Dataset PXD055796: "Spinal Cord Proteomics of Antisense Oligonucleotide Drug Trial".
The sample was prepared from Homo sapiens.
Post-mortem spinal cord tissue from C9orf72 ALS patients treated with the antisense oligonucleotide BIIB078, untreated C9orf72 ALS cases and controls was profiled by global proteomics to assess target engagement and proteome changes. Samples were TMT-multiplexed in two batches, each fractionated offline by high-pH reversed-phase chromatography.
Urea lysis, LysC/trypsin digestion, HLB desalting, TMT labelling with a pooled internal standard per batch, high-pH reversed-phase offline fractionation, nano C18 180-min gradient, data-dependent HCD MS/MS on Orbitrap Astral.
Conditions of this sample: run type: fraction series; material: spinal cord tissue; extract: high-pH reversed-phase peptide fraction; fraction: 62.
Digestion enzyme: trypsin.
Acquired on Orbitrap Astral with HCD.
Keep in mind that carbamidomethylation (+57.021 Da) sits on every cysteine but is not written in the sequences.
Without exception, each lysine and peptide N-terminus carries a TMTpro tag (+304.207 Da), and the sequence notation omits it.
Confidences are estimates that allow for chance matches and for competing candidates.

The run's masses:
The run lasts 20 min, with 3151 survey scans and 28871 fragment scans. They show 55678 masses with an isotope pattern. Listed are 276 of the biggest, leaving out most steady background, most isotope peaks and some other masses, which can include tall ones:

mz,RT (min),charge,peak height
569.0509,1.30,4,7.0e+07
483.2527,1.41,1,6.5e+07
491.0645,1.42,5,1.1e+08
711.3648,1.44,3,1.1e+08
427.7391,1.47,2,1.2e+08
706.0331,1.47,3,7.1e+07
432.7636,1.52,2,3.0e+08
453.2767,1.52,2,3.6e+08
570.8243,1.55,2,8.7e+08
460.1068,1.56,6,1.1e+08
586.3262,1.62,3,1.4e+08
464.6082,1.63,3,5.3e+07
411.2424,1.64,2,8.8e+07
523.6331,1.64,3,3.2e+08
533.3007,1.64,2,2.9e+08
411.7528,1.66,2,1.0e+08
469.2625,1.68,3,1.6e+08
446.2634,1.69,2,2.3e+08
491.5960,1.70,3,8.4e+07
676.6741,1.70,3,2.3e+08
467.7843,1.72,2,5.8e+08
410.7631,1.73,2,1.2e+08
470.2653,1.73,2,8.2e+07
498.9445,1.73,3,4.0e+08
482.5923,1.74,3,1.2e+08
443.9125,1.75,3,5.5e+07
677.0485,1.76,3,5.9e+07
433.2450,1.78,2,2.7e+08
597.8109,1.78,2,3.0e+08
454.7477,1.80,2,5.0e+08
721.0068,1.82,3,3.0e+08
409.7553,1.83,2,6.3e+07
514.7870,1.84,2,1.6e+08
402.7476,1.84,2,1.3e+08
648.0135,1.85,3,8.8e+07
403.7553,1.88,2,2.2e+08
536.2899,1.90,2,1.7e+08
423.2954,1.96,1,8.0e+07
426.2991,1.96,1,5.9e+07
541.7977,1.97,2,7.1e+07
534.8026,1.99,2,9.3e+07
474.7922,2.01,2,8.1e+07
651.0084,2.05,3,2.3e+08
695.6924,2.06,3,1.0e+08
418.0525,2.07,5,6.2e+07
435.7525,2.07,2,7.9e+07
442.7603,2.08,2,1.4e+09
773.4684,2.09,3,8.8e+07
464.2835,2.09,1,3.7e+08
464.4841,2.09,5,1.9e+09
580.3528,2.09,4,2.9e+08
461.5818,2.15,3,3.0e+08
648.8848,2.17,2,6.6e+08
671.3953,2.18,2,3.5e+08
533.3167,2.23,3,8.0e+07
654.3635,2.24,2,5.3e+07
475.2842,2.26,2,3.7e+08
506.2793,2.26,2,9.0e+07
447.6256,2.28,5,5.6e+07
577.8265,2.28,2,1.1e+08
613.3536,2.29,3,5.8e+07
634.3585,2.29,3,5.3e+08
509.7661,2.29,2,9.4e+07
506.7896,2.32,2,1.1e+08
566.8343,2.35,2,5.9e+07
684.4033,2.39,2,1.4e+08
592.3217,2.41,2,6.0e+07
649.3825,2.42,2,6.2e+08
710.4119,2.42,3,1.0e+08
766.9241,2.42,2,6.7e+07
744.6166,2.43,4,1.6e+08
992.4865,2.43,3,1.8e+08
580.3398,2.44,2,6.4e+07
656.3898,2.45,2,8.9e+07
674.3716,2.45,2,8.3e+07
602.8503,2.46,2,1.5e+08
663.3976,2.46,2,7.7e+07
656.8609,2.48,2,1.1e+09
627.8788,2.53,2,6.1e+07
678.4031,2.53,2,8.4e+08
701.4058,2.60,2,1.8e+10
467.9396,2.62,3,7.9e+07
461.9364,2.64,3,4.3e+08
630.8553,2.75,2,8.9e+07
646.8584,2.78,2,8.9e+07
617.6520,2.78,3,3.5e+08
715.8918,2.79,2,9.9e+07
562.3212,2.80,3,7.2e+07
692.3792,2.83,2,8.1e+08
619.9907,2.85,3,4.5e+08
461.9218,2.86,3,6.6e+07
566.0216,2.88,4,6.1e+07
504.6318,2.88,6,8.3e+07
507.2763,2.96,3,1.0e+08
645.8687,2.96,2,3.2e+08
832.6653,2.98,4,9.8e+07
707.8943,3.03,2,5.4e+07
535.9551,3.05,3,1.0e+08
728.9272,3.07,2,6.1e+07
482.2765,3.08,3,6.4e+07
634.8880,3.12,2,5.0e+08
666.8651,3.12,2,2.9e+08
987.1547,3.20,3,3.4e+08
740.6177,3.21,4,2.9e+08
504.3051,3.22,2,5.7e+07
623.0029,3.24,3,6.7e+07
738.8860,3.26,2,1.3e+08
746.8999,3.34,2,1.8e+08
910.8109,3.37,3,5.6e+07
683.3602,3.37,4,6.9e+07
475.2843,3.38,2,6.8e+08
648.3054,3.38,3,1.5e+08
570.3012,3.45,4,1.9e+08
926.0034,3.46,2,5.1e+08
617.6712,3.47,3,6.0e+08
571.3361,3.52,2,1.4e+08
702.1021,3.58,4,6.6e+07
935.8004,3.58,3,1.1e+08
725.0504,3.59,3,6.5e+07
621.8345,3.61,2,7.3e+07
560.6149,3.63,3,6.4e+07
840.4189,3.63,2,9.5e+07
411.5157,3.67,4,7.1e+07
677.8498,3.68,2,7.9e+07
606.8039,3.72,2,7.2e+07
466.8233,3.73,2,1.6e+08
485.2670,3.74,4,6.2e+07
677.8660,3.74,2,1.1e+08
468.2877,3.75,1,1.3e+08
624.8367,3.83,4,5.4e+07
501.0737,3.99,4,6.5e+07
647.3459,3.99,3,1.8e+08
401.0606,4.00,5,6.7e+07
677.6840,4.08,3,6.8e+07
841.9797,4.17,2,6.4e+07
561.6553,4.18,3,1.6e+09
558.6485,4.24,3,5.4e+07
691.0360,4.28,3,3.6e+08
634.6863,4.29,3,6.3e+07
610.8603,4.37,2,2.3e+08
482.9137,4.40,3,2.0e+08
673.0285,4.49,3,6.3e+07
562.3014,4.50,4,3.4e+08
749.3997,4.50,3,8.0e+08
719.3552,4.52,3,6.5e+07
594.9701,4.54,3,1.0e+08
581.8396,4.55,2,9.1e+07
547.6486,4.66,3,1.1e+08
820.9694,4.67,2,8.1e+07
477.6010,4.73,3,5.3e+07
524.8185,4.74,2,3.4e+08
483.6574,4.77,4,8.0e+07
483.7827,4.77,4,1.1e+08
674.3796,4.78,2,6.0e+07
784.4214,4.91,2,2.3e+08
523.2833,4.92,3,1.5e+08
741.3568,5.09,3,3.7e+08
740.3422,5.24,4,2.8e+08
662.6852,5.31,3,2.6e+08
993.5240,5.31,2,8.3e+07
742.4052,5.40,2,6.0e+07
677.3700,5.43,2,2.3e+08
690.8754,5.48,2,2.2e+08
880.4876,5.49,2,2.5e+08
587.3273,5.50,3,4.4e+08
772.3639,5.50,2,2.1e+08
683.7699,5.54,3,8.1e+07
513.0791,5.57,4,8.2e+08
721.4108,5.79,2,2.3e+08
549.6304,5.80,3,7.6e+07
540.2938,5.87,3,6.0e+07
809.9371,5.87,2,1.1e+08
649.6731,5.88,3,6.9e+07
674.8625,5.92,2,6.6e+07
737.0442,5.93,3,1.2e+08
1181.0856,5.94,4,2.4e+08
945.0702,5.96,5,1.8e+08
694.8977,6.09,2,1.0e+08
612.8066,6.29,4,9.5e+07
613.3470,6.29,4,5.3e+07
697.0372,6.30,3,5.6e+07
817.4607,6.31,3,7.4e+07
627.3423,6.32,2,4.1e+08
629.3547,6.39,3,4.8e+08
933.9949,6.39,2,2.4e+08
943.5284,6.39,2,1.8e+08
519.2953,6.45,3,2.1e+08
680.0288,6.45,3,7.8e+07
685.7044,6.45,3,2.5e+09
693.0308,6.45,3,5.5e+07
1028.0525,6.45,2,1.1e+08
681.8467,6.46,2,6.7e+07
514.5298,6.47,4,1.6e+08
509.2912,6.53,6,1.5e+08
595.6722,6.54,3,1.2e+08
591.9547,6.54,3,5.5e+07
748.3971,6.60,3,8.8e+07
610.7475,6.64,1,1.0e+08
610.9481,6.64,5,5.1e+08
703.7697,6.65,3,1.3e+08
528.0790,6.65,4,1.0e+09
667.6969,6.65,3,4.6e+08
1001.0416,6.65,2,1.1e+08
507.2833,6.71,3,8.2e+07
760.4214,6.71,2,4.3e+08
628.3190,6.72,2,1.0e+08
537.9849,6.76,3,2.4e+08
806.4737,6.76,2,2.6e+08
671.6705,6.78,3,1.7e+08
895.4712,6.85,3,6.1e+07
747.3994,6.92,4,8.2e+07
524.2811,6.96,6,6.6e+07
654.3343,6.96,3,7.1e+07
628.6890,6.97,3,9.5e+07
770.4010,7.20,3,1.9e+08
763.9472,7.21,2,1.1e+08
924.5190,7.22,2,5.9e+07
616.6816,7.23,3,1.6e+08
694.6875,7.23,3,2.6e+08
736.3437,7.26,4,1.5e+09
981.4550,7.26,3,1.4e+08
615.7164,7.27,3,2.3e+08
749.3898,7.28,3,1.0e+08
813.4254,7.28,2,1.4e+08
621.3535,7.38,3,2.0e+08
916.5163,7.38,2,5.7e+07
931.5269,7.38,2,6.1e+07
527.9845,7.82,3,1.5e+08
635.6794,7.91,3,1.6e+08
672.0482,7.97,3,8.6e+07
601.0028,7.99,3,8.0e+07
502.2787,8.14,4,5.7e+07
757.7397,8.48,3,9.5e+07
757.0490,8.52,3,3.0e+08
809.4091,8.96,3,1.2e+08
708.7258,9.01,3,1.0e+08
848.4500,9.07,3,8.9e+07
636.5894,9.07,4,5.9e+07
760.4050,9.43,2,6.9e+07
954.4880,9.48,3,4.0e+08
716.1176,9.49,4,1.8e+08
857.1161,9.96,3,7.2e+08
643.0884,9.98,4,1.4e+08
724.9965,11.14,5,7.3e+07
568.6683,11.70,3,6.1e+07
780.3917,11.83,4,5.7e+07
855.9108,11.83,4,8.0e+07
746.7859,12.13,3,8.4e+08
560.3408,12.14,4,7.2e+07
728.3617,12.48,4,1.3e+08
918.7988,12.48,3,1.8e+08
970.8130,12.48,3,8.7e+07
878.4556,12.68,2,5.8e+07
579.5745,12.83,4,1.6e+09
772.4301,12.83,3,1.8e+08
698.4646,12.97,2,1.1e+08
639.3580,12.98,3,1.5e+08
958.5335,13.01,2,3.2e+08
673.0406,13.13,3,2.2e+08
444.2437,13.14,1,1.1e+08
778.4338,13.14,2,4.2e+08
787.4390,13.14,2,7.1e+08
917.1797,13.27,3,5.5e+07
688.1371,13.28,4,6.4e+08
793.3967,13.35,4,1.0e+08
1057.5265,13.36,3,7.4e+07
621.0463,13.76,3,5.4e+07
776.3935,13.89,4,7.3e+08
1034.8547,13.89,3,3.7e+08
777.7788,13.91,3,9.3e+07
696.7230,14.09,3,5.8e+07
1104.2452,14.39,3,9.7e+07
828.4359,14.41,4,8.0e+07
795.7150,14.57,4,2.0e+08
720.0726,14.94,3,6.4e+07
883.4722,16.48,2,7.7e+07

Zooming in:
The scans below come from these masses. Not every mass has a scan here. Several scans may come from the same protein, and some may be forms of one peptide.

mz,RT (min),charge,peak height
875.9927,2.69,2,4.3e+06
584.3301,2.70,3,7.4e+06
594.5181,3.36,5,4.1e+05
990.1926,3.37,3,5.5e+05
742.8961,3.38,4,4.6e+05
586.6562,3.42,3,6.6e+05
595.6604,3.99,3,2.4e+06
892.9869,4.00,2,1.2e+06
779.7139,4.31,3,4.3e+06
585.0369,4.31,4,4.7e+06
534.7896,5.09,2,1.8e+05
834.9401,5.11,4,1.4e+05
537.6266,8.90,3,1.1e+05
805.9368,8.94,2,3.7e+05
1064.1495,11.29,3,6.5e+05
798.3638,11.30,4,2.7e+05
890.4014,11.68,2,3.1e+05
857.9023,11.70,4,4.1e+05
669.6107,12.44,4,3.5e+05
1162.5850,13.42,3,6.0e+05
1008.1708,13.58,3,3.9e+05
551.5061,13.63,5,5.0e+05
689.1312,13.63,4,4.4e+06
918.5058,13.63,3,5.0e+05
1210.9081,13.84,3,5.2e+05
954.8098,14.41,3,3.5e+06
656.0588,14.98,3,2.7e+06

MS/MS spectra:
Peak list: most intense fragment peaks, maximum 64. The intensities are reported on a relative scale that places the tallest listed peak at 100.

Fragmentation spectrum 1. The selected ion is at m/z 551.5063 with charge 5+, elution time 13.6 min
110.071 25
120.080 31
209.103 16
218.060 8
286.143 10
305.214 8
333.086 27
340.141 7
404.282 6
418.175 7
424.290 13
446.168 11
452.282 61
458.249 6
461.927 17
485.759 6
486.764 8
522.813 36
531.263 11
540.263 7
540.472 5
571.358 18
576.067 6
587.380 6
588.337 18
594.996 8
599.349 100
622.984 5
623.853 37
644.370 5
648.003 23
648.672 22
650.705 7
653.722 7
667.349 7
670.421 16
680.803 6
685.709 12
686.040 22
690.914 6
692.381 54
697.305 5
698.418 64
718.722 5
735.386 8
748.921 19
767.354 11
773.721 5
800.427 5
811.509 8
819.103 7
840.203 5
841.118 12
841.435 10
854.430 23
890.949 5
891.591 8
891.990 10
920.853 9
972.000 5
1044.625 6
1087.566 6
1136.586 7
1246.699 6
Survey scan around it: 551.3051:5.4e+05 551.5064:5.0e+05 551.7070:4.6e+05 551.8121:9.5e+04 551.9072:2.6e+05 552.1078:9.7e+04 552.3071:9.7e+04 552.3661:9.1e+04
Matched peaks: y_3 458.249; y_6 1044.625; y_6^2 522.813; y_7^2 588.337; y_8 1246.699; y_8^2 623.853; y_9^2 692.381; y_9^3 461.927; y_10^2 748.921; y_14^3 648.003; y_15^3 685.709; y_16^3 718.722; b_1 452.282; b_2 599.349; b_3 698.418; b_4 811.509; a_1 424.290; a_2 571.358; a_3 670.421; int(HA) 209.103; int(CG) 218.060; int(CGD) 333.086; int(HAM) 340.141; int(LCGD) 446.168; int(PGK) 587.380; H immonium 110.071; F immonium 120.080; intact tag 305.214; y_15^3 isotope 686.040
Top candidate: FFVLCGDLIHAMPGKPWR via the M+1 peak (prob. 99%)
From: Serine/threonine-protein phosphatase CPPED1 (CPPED1, Q9BRF8)

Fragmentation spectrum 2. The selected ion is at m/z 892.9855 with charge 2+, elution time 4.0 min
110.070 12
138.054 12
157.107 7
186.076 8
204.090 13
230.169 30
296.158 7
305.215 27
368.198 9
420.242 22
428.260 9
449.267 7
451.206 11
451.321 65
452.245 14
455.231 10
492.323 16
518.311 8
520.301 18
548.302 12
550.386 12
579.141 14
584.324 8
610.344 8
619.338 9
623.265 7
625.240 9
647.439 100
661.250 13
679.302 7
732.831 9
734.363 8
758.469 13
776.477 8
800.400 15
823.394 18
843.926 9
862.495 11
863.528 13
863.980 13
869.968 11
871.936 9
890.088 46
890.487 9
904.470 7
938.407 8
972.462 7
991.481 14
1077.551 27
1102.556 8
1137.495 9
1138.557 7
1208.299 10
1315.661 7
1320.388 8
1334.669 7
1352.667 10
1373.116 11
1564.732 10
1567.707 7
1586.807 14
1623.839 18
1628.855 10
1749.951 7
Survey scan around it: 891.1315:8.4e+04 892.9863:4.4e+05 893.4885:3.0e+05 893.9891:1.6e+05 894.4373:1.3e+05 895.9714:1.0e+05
Matched peaks: y_1 451.321; y_2 550.386; y_3 647.439; y_4 776.477; y_5 863.528; y_9^2 619.338; b_1 420.242; b_2 548.302; b_5 823.394; b_8 1138.557; b_10 1334.669; y_4-18 758.469; y_9-18^2 610.344; b_7-18 991.481; a_2 520.301; intact tag 305.215
Top candidate: N[Deamidated]QGSMVSEPVK (prob. 99%)
From: Microtubule-associated protein 6 (MAP6, Q96JE9)

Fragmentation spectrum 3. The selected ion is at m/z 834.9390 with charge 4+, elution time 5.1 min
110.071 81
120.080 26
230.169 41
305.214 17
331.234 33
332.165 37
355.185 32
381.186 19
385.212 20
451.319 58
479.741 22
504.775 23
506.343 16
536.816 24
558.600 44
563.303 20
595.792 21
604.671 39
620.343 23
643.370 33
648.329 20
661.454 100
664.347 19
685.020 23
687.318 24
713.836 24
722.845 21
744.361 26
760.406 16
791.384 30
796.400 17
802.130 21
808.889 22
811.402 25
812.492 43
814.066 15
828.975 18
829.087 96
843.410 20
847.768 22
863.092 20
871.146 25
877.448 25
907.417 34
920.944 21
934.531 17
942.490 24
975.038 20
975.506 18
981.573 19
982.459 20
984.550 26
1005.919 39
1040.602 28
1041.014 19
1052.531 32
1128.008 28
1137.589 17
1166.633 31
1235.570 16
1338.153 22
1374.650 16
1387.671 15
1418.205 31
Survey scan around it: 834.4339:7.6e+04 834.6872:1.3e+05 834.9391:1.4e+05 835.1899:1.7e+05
Matched peaks: no assignments
Top candidate: no reliable match

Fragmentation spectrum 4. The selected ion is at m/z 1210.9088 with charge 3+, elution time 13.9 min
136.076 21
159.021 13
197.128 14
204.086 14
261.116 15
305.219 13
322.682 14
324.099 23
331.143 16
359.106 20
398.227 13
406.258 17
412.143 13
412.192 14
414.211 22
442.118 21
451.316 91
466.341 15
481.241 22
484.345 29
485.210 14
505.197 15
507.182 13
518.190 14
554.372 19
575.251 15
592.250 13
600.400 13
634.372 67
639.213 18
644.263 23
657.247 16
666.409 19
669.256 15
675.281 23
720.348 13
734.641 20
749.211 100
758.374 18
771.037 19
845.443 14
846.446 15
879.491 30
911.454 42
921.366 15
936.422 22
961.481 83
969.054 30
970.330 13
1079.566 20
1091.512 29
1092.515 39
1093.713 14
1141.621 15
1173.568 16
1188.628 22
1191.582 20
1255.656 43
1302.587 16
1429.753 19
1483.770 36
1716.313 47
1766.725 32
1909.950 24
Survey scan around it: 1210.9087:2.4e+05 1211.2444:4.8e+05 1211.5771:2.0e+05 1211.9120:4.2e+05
Matched peaks: y_1 451.316; y_7 1141.621; y_8 1255.656; y_10 1483.770; b_1 406.258; b_3 634.372; b_5 846.446; b_6 961.481; b_7 1092.515; b_8 1191.582; b_8-18 1173.568; int(CGI) 331.143; int(NDNY) 507.182; Y immonium 136.076
Top candidate: TLDPDDMVYCGIYDNALDNDNYNLAK (prob. 90%)
From: Glycogen debranching enzyme (AGL, P35573)

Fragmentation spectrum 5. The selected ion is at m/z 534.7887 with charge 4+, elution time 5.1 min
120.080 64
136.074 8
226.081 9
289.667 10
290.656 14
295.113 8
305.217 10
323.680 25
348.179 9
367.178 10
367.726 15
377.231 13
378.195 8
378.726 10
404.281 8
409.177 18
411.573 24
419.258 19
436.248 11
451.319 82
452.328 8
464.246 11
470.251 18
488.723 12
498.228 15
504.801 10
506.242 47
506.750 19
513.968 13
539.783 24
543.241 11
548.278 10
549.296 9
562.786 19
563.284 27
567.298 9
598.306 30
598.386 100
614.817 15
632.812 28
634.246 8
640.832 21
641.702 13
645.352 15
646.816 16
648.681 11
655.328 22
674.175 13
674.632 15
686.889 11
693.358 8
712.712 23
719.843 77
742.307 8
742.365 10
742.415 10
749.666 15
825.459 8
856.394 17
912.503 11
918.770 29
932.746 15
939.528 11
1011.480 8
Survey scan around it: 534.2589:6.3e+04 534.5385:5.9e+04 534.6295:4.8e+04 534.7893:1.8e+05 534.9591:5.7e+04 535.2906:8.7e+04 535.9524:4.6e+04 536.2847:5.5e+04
Matched peaks: y_1 451.319; y_2 598.386; b_1 419.258; b_3 645.352; b_6 1011.480; b_6^2 506.242; b_7^2 562.786; b_8^2 598.306; b_9^2 655.328; b_10^2 719.843; b_4-17 742.365; b_9-17^2 646.816; F immonium 120.080; intact tag 305.217; b_7^2 isotope 563.284
Top candidate: NPENHDIANEVFK via the M+1 peak (prob. 99%)
From: Sacsin (SACS, Q9NZJ4)

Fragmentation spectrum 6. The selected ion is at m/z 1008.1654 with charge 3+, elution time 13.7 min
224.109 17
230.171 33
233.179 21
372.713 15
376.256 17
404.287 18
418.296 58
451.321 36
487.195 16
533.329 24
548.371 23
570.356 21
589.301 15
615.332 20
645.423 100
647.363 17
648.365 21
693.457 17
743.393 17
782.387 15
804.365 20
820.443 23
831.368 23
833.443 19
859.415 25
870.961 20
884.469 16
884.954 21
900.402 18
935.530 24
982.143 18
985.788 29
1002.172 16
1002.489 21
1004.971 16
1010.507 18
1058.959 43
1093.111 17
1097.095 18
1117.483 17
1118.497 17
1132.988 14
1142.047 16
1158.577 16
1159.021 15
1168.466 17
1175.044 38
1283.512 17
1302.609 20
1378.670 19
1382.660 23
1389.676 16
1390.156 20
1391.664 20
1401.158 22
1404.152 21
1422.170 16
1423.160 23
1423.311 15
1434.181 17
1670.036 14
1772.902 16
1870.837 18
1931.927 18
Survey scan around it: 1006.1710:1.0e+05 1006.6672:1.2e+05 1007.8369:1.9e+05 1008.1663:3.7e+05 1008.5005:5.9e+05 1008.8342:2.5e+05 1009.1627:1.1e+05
Matched peaks: no assignments
Top candidate: unidentified

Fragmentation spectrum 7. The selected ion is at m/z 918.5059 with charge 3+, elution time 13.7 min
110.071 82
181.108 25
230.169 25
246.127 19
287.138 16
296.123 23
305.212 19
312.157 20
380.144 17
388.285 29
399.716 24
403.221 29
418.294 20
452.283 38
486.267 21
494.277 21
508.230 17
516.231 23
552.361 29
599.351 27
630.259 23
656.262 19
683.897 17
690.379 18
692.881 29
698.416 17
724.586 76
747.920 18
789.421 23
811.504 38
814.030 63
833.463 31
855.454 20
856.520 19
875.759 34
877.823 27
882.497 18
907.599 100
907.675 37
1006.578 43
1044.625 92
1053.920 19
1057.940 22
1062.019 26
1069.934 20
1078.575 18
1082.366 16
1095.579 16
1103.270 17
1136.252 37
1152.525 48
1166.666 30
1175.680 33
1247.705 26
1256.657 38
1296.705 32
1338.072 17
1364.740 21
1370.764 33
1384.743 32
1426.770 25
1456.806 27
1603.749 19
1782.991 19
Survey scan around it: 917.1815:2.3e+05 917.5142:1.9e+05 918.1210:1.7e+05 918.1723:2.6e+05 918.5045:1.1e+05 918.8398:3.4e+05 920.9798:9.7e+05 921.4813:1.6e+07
Matched peaks: y_6 1044.625; y_7 1175.680; b_1 452.283; b_2 599.351; b_3 698.416; b_4 811.504; b_8 1256.657; b_11^2 789.421; y_13-18^2 882.497; H immonium 110.071; intact tag 305.212
Top candidate: FFVLCGDLIHAMPGKPWR via the M+1 peak (prob. 85%)
From: Serine/threonine-protein phosphatase CPPED1 (CPPED1, Q9BRF8)

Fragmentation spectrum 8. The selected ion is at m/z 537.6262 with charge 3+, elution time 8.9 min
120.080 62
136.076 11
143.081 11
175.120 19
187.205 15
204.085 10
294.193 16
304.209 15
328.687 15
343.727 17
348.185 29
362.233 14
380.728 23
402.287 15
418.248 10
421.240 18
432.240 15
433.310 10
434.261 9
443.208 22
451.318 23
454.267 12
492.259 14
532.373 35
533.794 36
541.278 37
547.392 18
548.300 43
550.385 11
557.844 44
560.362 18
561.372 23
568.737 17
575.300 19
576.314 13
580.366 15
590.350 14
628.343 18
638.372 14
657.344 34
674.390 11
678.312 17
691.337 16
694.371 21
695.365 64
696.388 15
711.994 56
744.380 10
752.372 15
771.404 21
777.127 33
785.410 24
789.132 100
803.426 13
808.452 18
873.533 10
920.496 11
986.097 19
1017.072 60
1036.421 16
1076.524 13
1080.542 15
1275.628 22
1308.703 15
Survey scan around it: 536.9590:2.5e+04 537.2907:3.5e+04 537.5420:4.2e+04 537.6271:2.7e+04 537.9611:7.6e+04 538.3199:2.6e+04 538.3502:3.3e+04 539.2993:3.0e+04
Matched peaks: y_1 175.120; y_6 674.390; y_7 803.426; b_1 434.261; b_2 548.300; b_3 695.365; b_4 808.452; y_6-17 657.344; y_6-18^2 328.687; y_7-18 785.410; F immonium 120.080
Top candidate: ENFLEVGTLER (prob. 98%)
From: Kin of IRRE-like protein 1 (KIRREL1, Q96J84)

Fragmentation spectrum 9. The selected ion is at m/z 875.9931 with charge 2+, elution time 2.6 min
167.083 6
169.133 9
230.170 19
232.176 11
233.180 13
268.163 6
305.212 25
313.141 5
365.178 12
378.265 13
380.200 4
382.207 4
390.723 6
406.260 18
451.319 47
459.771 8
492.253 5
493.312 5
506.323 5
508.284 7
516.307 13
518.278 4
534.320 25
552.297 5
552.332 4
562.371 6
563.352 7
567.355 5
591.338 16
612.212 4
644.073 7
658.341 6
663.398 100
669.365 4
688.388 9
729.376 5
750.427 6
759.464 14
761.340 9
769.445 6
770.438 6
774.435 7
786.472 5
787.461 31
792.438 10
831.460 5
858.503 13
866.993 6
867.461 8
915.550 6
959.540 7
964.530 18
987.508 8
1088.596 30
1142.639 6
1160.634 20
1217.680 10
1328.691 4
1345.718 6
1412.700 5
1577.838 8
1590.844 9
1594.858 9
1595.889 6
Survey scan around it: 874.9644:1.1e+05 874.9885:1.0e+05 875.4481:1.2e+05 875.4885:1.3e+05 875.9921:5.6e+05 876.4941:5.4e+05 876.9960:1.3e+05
Matched peaks: y_1 451.319; y_3 663.398; y_4 792.438; y_6 964.530; y_8 1160.634; y_9 1217.680; y_10 1345.718; b_1 406.260; b_2 534.320; b_3 591.338; b_4 688.388; b_5 787.461; b_6 858.503; b_7 959.540; b_8 1088.596; y_4-18 774.435; y_8-18 1142.639; y_10-17 1328.691; b_2-18 516.307; b_5-18 769.445; b_5-17 770.438; a_1 378.265; a_2 506.323; a_3 563.352; a_5 759.464; parent-18^2 866.993; int(PVA) 268.163; int(QGPV) 382.207; intact tag 305.212
Top candidate: TQGPVATEPDK (prob. 99%)
From: Microtubule-associated protein 6 (MAP6, Q96JE9)

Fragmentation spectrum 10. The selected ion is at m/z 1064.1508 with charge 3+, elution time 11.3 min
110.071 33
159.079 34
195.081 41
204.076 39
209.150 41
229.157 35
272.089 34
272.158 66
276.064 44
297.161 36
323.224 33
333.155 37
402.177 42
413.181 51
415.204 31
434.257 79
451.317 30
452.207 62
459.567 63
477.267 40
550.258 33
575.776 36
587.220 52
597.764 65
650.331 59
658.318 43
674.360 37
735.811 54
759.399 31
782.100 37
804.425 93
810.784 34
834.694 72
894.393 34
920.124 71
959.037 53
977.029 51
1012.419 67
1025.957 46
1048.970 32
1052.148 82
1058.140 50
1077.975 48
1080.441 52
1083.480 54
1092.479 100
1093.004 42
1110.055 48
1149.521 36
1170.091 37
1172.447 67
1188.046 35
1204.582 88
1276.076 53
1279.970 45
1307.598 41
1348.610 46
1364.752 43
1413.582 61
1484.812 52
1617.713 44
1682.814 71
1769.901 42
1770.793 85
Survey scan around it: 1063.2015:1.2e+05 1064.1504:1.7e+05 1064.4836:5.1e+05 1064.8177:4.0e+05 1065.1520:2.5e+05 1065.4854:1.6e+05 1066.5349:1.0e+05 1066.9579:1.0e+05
Matched peaks: y_11 894.393; b_1 434.257; b_3 650.331; b_6 1012.419; b_7 1172.447; b_9 1413.582; b_15^2 1048.970; b_16^2 1092.479; y_3-18 272.158; b_16-18^2 1083.480; b_21-18^2 1276.076; b_23-17^2 1348.610; parent-18^3 1058.140; int(QGF) 333.155; int(CLQ) 402.177; H immonium 110.071
Top candidate: ESESCDCLQGFQLTHSLGGGTGSGMGTL (prob. 90%)
From: Tubulin beta-2B chain (TUBB2B, Q9BVA1) (or a close relative)

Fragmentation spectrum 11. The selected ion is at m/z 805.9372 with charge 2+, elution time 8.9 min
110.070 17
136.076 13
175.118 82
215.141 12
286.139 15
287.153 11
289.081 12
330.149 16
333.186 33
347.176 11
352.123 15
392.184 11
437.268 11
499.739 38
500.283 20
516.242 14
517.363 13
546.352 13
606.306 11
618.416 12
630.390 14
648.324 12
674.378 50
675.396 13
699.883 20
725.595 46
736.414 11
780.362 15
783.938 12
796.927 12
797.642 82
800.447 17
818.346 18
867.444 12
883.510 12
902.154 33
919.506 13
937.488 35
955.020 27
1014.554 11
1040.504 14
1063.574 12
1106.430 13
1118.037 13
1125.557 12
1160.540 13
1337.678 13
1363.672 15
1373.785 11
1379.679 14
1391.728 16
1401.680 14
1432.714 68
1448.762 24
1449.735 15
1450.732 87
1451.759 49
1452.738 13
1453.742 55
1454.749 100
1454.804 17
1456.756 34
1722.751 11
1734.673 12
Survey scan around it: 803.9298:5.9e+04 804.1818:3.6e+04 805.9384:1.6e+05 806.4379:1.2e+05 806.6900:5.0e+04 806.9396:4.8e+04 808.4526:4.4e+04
Matched peaks: y_1 175.118; y_6 674.378; y_9 1063.574; b_5 937.488; y_4-18 500.283; parent-18^2 796.927
Top candidate: ENFLEVGTLER (prob. 90%)
From: Kin of IRRE-like protein 1 (KIRREL1, Q96J84)

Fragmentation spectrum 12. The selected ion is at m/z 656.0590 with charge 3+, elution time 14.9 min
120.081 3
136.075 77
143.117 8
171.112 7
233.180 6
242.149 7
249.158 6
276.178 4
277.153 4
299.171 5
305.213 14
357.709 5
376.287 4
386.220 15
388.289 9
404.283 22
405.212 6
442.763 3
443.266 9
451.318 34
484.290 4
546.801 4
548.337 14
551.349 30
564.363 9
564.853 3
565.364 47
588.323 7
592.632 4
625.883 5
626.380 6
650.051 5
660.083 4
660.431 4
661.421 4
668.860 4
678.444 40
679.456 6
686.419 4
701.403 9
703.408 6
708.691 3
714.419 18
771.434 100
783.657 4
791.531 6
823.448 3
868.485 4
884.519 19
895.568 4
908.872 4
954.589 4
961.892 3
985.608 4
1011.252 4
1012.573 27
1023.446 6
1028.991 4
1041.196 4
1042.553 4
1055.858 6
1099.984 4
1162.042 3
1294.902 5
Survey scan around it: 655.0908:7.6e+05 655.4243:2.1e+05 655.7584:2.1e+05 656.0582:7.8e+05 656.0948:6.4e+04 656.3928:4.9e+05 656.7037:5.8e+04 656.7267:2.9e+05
Matched peaks: y_1 451.318; y_2 565.364; y_3 678.444; y_4 791.531; y_5 954.589; b_1 404.283; b_2 551.349; b_3 714.419; b_4 771.434; b_5 884.519; b_6 1012.573; y_2-17 548.337; y_3-18 660.431; y_3-17 661.421; a_1 376.287; a_3 686.419; parent-18^3 650.051; int(GL-28) 143.117; int(GL) 171.112; int(LQ) 242.149; int(YI-28) 249.158; int(YI) 277.153; int(GLQ) 299.171; int(LQY) 405.212; F immonium 120.081; Y immonium 136.075; intact tag 305.213
Top candidate: VFYGLQYILNK (prob. 99%)
From: Nicotinamide phosphoribosyltransferase (NAMPT, P43490)

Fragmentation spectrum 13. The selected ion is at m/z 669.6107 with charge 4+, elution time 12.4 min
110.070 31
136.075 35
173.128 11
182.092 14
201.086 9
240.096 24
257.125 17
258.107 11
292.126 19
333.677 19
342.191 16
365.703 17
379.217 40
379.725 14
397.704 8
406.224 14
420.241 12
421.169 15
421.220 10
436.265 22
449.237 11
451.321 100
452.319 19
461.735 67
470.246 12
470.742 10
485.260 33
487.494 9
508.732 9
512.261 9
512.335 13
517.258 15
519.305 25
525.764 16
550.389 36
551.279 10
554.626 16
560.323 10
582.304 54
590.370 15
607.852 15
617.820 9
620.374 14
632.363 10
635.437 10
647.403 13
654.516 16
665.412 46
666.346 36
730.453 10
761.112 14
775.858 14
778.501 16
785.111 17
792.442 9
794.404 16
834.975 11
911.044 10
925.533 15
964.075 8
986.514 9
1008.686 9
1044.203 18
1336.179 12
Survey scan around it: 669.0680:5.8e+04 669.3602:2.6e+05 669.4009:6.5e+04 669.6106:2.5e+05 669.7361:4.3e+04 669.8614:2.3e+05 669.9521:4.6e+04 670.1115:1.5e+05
Matched peaks: y_1 451.321; y_2 550.389; y_3 665.412; y_4 778.501; b_1 420.241; b_2 519.305; b_3 666.346; b_4 794.404; y_3-18 647.403; int(EYQ) 421.169; Y immonium 136.075
Top candidate: DVM[Oxidation]QQQLAEYQELLDVK via the M+1 peak (prob. 99%)
From: Lamin-B2 (LMNB2, Q03252)

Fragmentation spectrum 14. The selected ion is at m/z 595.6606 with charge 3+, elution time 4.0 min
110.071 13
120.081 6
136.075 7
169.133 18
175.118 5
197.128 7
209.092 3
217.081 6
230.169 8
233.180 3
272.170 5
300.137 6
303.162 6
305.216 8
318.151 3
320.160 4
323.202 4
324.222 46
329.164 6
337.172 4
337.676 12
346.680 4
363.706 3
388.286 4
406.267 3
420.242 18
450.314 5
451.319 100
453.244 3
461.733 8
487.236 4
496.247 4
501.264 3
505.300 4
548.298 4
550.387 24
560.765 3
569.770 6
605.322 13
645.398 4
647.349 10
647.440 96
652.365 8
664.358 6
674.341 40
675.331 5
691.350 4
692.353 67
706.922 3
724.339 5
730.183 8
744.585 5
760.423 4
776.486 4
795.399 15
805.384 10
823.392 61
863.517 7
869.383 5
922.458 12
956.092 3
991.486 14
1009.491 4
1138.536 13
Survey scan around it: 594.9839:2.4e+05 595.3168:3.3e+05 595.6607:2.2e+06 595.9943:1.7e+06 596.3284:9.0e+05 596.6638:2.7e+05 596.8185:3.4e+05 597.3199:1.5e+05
Same neutral mass as scan 2, in a different charge state and at about the same time. Recurring here: that scan's b_2, b_5, b_8, y_1, y_2, y_3, y_4 and y_5.
Matched peaks: y_1 451.319; y_2 550.387; y_3 647.440; y_3^2 324.222; y_4 776.486; y_5 863.517; b_1 420.242; b_2 548.298; b_3 605.322; b_4 692.353; b_5 823.392; b_6 922.458; b_7 1009.491; b_8 1138.536; b_4-18 674.341; b_4-17 675.331; b_5-18 805.384; b_7-18 991.486; a_4 664.358; a_5 795.399; int(PV-28) 169.133; int(PV) 197.128; int(SE) 217.081; intact tag 305.216
Top candidate: N[Deamidated]QGSMVSEPVK (prob. 99%)
From: Microtubule-associated protein 6 (MAP6, Q96JE9)

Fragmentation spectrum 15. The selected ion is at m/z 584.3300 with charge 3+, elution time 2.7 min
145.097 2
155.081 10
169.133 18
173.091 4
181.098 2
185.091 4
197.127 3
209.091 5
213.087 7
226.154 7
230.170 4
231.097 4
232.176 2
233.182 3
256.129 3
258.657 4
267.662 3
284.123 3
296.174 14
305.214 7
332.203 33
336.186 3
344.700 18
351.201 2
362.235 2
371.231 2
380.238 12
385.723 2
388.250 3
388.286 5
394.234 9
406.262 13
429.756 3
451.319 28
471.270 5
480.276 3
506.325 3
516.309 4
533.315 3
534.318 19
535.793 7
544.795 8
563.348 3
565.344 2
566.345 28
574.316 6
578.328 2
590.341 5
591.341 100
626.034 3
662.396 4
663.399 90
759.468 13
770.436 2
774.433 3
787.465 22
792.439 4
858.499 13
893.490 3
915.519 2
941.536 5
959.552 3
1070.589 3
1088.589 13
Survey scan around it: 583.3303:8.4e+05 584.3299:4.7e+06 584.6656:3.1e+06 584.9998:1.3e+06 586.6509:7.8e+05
Same neutral mass as scan 9, in a different charge state and at about the same time. Shared peaks include that scan's b_3, b_5, b_6, b_7, b_8, y_1, y_3 and y_4.
Matched peaks: y_1 451.319; y_2 566.345; y_3 663.399; y_3^2 332.203; y_4 792.439; y_5 893.490; b_1 406.262; b_2 534.318; b_3 591.341; b_5 787.465; b_6 858.499; b_7 959.552; b_8 1088.589; y_4-18 774.433; b_2-18 516.309; b_3-17 574.316; b_5-17 770.436; b_7-18 941.536; a_2 506.325; a_3 563.348; a_5 759.468; parent-18^3 578.328; int(AT-28) 145.097; int(GP) 155.081; int(PV-28) 169.133; int(AT) 173.091; int(PD-28) 185.091; int(PV) 197.127; int(PD) 213.087; int(TE) 231.097; intact tag 305.214
Top candidate: TQGPVATEPDK (prob. 99%)
From: Microtubule-associated protein 6 (MAP6, Q96JE9)

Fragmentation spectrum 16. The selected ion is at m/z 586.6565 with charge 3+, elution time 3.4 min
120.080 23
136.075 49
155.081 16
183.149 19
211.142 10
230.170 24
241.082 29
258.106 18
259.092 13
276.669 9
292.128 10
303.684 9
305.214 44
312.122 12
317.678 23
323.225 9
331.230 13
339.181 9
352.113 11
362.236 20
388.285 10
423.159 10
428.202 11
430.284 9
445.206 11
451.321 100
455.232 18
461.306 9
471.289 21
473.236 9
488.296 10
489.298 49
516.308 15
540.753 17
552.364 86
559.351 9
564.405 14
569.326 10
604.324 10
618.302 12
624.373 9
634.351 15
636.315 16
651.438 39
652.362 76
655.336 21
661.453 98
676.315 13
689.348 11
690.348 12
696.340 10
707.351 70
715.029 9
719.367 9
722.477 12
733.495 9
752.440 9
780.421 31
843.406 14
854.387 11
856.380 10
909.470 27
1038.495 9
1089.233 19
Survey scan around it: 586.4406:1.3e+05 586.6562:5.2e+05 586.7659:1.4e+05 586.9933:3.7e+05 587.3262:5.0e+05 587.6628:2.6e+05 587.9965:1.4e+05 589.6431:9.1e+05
Matched peaks: y_1 451.321; y_2 564.405; y_3 661.453; y_3^2 331.230; b_3 636.315; b_4 707.351; b_5 854.387; b_3-18 618.302; b_4-18 689.348; intact tag 305.214
Top candidate: DESAM[Oxidation]ATAPIK (prob. 99%)
From: Microtubule-associated protein 6 (MAP6, Q96JE9)

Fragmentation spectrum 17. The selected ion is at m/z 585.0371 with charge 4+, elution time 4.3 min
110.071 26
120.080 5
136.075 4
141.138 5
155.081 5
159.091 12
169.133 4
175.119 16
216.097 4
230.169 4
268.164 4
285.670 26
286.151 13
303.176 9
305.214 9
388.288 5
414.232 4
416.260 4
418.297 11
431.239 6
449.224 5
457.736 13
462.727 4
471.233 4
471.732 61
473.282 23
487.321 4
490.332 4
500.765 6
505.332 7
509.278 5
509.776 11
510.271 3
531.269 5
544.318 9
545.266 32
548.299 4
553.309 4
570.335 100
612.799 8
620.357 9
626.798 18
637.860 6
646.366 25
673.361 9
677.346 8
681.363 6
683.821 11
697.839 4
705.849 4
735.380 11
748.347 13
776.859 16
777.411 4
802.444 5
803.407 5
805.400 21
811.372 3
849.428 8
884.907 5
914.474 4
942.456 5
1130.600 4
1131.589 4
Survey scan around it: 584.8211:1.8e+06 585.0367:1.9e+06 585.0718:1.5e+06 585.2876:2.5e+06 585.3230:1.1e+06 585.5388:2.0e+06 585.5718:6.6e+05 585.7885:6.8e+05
Matched peaks: y_1 175.119; y_2 303.176; y_3 416.260; y_4 473.282; y_5 570.335; y_5^2 285.670; b_2 548.299; b_3 677.346; b_4 805.400; b_5 942.456; b_5^2 471.732; b_6^2 545.266; b_7^2 626.798; b_9^2 748.347; b_10^2 776.859; y_2-17 286.151; y_5-17 553.309; y_6-17 681.363; b_2-17 531.269; b_5-18^2 462.727; b_11-18^2 811.372; int(PG) 155.081; int(SQ) 216.097; int(PGI) 268.164; H immonium 110.071; F immonium 120.080; Y immonium 136.075; W immonium 159.091; intact tag 305.214
Top candidate: NEEQHFYWGGSQPGIQR (prob. 99%)
From: Contactin-associated protein 1 (CNTNAP1, P78357)

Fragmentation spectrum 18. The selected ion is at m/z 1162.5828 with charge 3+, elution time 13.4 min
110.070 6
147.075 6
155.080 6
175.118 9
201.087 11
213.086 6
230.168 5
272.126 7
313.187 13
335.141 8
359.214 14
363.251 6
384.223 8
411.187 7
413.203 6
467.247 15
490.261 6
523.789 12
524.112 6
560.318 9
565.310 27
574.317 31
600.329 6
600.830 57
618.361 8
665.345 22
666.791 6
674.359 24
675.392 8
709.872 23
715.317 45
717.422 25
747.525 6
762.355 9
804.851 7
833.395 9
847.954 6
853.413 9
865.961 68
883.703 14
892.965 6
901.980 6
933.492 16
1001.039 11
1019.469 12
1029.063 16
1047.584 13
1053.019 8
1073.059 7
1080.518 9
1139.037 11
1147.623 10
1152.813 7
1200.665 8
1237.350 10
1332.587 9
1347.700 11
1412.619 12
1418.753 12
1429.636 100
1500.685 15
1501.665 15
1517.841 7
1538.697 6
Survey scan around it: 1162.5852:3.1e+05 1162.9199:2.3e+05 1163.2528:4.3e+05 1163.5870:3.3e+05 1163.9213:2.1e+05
Matched peaks: y_1 175.118; y_6 762.355; y_7 833.395; y_9 1019.469; y_12 1332.587; y_12^2 666.791; y_13 1429.636; y_13^2 715.317; y_14 1500.685; b_3 618.361; b_4 717.422; b_6 933.492; b_8 1147.623; b_10 1347.700; b_11 1418.753; b_12 1517.841; y_13-17 1412.619; b_9-18 1200.665; int(AEA) 272.126; int(VNV) 313.187; int(AVNV) 384.223; int(PPSE) 411.187
Top candidate: QNAVTDLTAEAVNVAIAAPPSEGEANAELCR (prob. 90%)
From: UPF0235 protein C15orf40 (C15orf40, Q8WUR7)

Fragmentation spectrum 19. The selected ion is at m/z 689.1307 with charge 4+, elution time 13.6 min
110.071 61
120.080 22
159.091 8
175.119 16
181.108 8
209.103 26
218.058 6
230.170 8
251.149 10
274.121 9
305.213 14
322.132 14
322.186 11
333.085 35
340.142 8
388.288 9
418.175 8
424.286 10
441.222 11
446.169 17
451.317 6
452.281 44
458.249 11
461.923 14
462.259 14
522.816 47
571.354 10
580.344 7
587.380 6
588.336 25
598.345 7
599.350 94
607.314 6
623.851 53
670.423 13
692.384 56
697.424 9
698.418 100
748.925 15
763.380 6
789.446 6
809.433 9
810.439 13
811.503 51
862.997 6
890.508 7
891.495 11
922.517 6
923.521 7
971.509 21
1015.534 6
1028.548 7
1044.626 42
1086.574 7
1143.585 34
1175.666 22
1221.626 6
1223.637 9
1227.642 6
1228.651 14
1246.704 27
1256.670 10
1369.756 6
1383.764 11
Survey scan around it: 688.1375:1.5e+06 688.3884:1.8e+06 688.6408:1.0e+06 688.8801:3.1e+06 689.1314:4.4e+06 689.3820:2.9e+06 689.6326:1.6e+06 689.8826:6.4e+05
Matched peaks: y_1 175.119; y_3 458.249; y_6 1044.626; y_6^2 522.816; y_7 1175.666; y_7^2 588.336; y_8 1246.704; y_8^2 623.851; y_9 1383.764; y_9^2 692.384; y_9^3 461.923; y_10^2 748.925; y_13^2 891.495; y_14^2 971.509; b_1 452.281; b_2 599.350; b_3 698.418; b_4 811.503; b_6 1028.548; b_7 1143.585; b_8 1256.670; b_9 1369.756; y_3-17 441.222; a_1 424.286; a_2 571.354; a_3 670.423; int(HA-28) 181.108; int(HA) 209.103; int(CG) 218.058; int(IH) 251.149; int(LC) 274.121; int(IHA) 322.186; int(CGD) 333.085; int(HAM) 340.142; int(LCGD) 446.169; int(PGK) 587.380; H immonium 110.071; F immonium 120.080; W immonium 159.091; intact tag 305.213; y_9^3 isotope 462.259
Top candidate: FFVLCGDLIHAMPGKPWR via the M+1 peak (prob. 99%)
From: Serine/threonine-protein phosphatase CPPED1 (CPPED1, Q9BRF8)

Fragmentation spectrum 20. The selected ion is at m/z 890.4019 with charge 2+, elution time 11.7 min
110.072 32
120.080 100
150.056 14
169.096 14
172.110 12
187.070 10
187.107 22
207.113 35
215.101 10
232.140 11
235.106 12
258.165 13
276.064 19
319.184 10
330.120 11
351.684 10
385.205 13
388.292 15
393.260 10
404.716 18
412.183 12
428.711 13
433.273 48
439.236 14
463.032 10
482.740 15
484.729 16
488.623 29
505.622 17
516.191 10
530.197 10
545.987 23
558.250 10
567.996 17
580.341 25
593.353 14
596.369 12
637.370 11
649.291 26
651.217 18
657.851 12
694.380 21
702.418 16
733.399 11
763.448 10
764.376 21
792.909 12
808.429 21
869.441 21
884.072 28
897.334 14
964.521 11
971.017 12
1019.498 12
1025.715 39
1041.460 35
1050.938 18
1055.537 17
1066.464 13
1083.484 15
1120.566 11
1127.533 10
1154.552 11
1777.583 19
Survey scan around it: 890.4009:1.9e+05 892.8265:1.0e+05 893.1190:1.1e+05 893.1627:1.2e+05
Matched peaks: y_1 150.056; b_1 433.273; b_2 580.341; b_3 637.370; b_4 694.380; b_5 808.429; b_7 1083.484; b_7-17 1066.464; F immonium 120.080
Top candidate: QFGGNCDVDVSFM (prob. 99%)
From: Tryptophan--tRNA ligase, cytoplasmic (WARS1, P23381)

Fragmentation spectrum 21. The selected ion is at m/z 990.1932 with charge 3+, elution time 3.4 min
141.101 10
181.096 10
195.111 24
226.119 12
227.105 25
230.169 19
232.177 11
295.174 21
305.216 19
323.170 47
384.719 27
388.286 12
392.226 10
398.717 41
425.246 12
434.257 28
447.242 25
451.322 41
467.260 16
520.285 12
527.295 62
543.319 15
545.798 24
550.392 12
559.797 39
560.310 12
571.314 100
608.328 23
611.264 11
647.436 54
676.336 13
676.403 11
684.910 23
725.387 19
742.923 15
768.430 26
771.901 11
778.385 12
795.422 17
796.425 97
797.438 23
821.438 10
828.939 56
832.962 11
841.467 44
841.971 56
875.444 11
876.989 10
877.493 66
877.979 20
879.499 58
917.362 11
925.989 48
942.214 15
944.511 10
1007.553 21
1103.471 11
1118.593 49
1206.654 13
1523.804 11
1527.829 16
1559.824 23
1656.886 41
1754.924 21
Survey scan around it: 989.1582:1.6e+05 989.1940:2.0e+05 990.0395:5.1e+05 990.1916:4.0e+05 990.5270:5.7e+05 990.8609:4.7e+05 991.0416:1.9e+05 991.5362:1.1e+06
Matched peaks: y_5 527.295; y_9 879.499; y_10 1007.553; y_12 1206.654; y_15 1559.824; y_16 1656.886; y_16^2 828.939; y_18^2 925.989; b_1 434.257; b_2 571.314; b_4 725.387; b_5 796.425; b_5^2 398.717; b_6^2 447.242; b_8 1118.593; b_8^2 559.797; b_9^2 608.328; y_15-17^2 771.901; a_2 543.319; a_5 768.430; int(PP) 195.111; int(PQ) 226.119; int(PPQ) 323.170; int(PPPQQQ) 676.336
Top candidate: EHPGAPPQPPPPQQQAQPALAPPSAR (prob. 99%)
From: Microtubule-associated protein 6 (MAP6, Q96JE9)

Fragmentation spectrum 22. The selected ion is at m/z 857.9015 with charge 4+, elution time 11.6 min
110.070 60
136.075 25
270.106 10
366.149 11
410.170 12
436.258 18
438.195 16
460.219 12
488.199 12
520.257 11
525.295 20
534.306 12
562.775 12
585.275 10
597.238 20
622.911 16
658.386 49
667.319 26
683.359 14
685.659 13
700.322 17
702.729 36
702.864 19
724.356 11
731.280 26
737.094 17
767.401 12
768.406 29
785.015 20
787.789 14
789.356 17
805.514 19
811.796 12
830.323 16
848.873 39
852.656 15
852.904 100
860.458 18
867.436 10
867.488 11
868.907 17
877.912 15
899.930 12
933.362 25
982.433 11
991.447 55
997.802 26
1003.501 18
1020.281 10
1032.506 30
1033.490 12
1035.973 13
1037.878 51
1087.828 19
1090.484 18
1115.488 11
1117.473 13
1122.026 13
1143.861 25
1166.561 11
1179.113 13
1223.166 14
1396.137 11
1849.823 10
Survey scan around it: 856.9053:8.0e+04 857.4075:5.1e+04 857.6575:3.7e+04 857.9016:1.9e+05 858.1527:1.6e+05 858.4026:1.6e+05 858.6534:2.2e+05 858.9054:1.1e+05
Matched peaks: y_5 658.386; y_7 860.458; y_9 1032.506; y_10^2 585.275; y_14^2 789.356; y_18^2 991.447; y_25^2 1396.137; b_3 767.401; b_9^2 724.356; b_12^2 877.912; y_18-18^2 982.433; y_20-18^2 1115.488; b_12-18^2 868.907; H immonium 110.070; Y immonium 136.075
Top candidate: FWEVISDEHGIDPTGSYHGDSDLQLER + a sodium ion in place of a proton (+21.982 Da) (site open) (prob. 40%)
From: Tubulin beta-2B chain (TUBB2B, Q9BVA1) (or a close relative), if the peptide is right

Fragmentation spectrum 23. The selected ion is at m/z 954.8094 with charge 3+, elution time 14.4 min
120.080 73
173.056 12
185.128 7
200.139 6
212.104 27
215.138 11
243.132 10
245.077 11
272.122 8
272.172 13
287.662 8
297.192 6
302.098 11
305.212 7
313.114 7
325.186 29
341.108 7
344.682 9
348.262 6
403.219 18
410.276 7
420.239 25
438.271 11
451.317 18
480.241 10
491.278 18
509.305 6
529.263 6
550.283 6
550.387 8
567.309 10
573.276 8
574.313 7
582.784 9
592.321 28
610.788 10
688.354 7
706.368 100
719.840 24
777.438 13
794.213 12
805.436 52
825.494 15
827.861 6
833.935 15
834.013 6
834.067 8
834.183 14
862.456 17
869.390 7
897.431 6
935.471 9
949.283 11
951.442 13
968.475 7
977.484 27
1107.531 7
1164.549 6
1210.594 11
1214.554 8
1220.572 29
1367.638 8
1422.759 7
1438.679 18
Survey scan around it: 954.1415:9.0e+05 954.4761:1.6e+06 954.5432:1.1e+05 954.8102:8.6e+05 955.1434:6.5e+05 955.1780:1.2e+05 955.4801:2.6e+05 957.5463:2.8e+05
Matched peaks: no assignments
Top candidate: none found

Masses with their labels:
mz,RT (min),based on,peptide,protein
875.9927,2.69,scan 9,TQGPVATEPDK,MAP6
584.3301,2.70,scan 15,TQGPVATEPDK,MAP6
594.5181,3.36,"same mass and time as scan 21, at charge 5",EHPGAPPQPPPPQQQAQPALAPPSAR,MAP6
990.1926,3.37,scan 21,EHPGAPPQPPPPQQQAQPALAPPSAR,MAP6
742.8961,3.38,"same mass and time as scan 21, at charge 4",EHPGAPPQPPPPQQQAQPALAPPSAR,MAP6
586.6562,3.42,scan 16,DESAM[Oxidation]ATAPIK,MAP6
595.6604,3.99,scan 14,N[Deamidated]QGSMVSEPVK,MAP6
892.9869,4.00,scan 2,N[Deamidated]QGSMVSEPVK,MAP6
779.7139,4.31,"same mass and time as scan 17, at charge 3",NEEQHFYWGGSQPGIQR,CNTNAP1
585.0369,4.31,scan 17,NEEQHFYWGGSQPGIQR,CNTNAP1
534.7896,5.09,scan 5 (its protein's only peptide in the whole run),NPENHDIANEVFK via the M+1 peak,SACS (rests on one peptide)
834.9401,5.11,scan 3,unassigned,-
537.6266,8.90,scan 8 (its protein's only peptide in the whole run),ENFLEVGTLER,KIRREL1 (rests on one peptide)
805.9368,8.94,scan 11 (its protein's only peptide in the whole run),ENFLEVGTLER,KIRREL1 (rests on one peptide)
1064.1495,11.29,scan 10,ESESCDCLQGFQLTHSLGGGTGSGMGTL,TUBB2B (or a close relative)
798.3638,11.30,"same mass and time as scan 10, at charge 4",ESESCDCLQGFQLTHSLGGGTGSGMGTL,TUBB2B (or a close relative)
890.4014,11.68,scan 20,QFGGNCDVDVSFM,WARS1
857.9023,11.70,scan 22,FWEVISDEHGIDPTGSYHGDSDLQLER with a sodium ion in place of a proton (+21.982 Da); the site is not settled (only a guess),"TUBB2B (or a close relative), if the peptide is right"
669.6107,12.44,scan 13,DVM[Oxidation]QQQLAEYQELLDVK via the M+1 peak,LMNB2
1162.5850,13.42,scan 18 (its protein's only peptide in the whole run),QNAVTDLTAEAVNVAIAAPPSEGEANAELCR,C15orf40 (rests on one peptide)
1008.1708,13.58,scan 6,unassigned,-
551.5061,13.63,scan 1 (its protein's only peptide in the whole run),FFVLCGDLIHAMPGKPWR via the M+1 peak,CPPED1 (rests on one peptide)
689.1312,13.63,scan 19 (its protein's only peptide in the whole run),FFVLCGDLIHAMPGKPWR via the M+1 peak,CPPED1 (rests on one peptide)
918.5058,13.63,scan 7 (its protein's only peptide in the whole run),FFVLCGDLIHAMPGKPWR via the M+1 peak,CPPED1 (rests on one peptide)
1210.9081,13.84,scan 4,TLDPDDMVYCGIYDNALDNDNYNLAK,AGL
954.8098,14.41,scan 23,unassigned,-
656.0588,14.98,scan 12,VFYGLQYILNK,NAMPT

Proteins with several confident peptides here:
- Scans 2, 9, 14, 15, 16 and 21: 4 peptides of Microtubule-associated protein 6 (MAP6, Q96JE9). These scans cover residues 38-63, 451-461 and 649-670 of its 813 residues.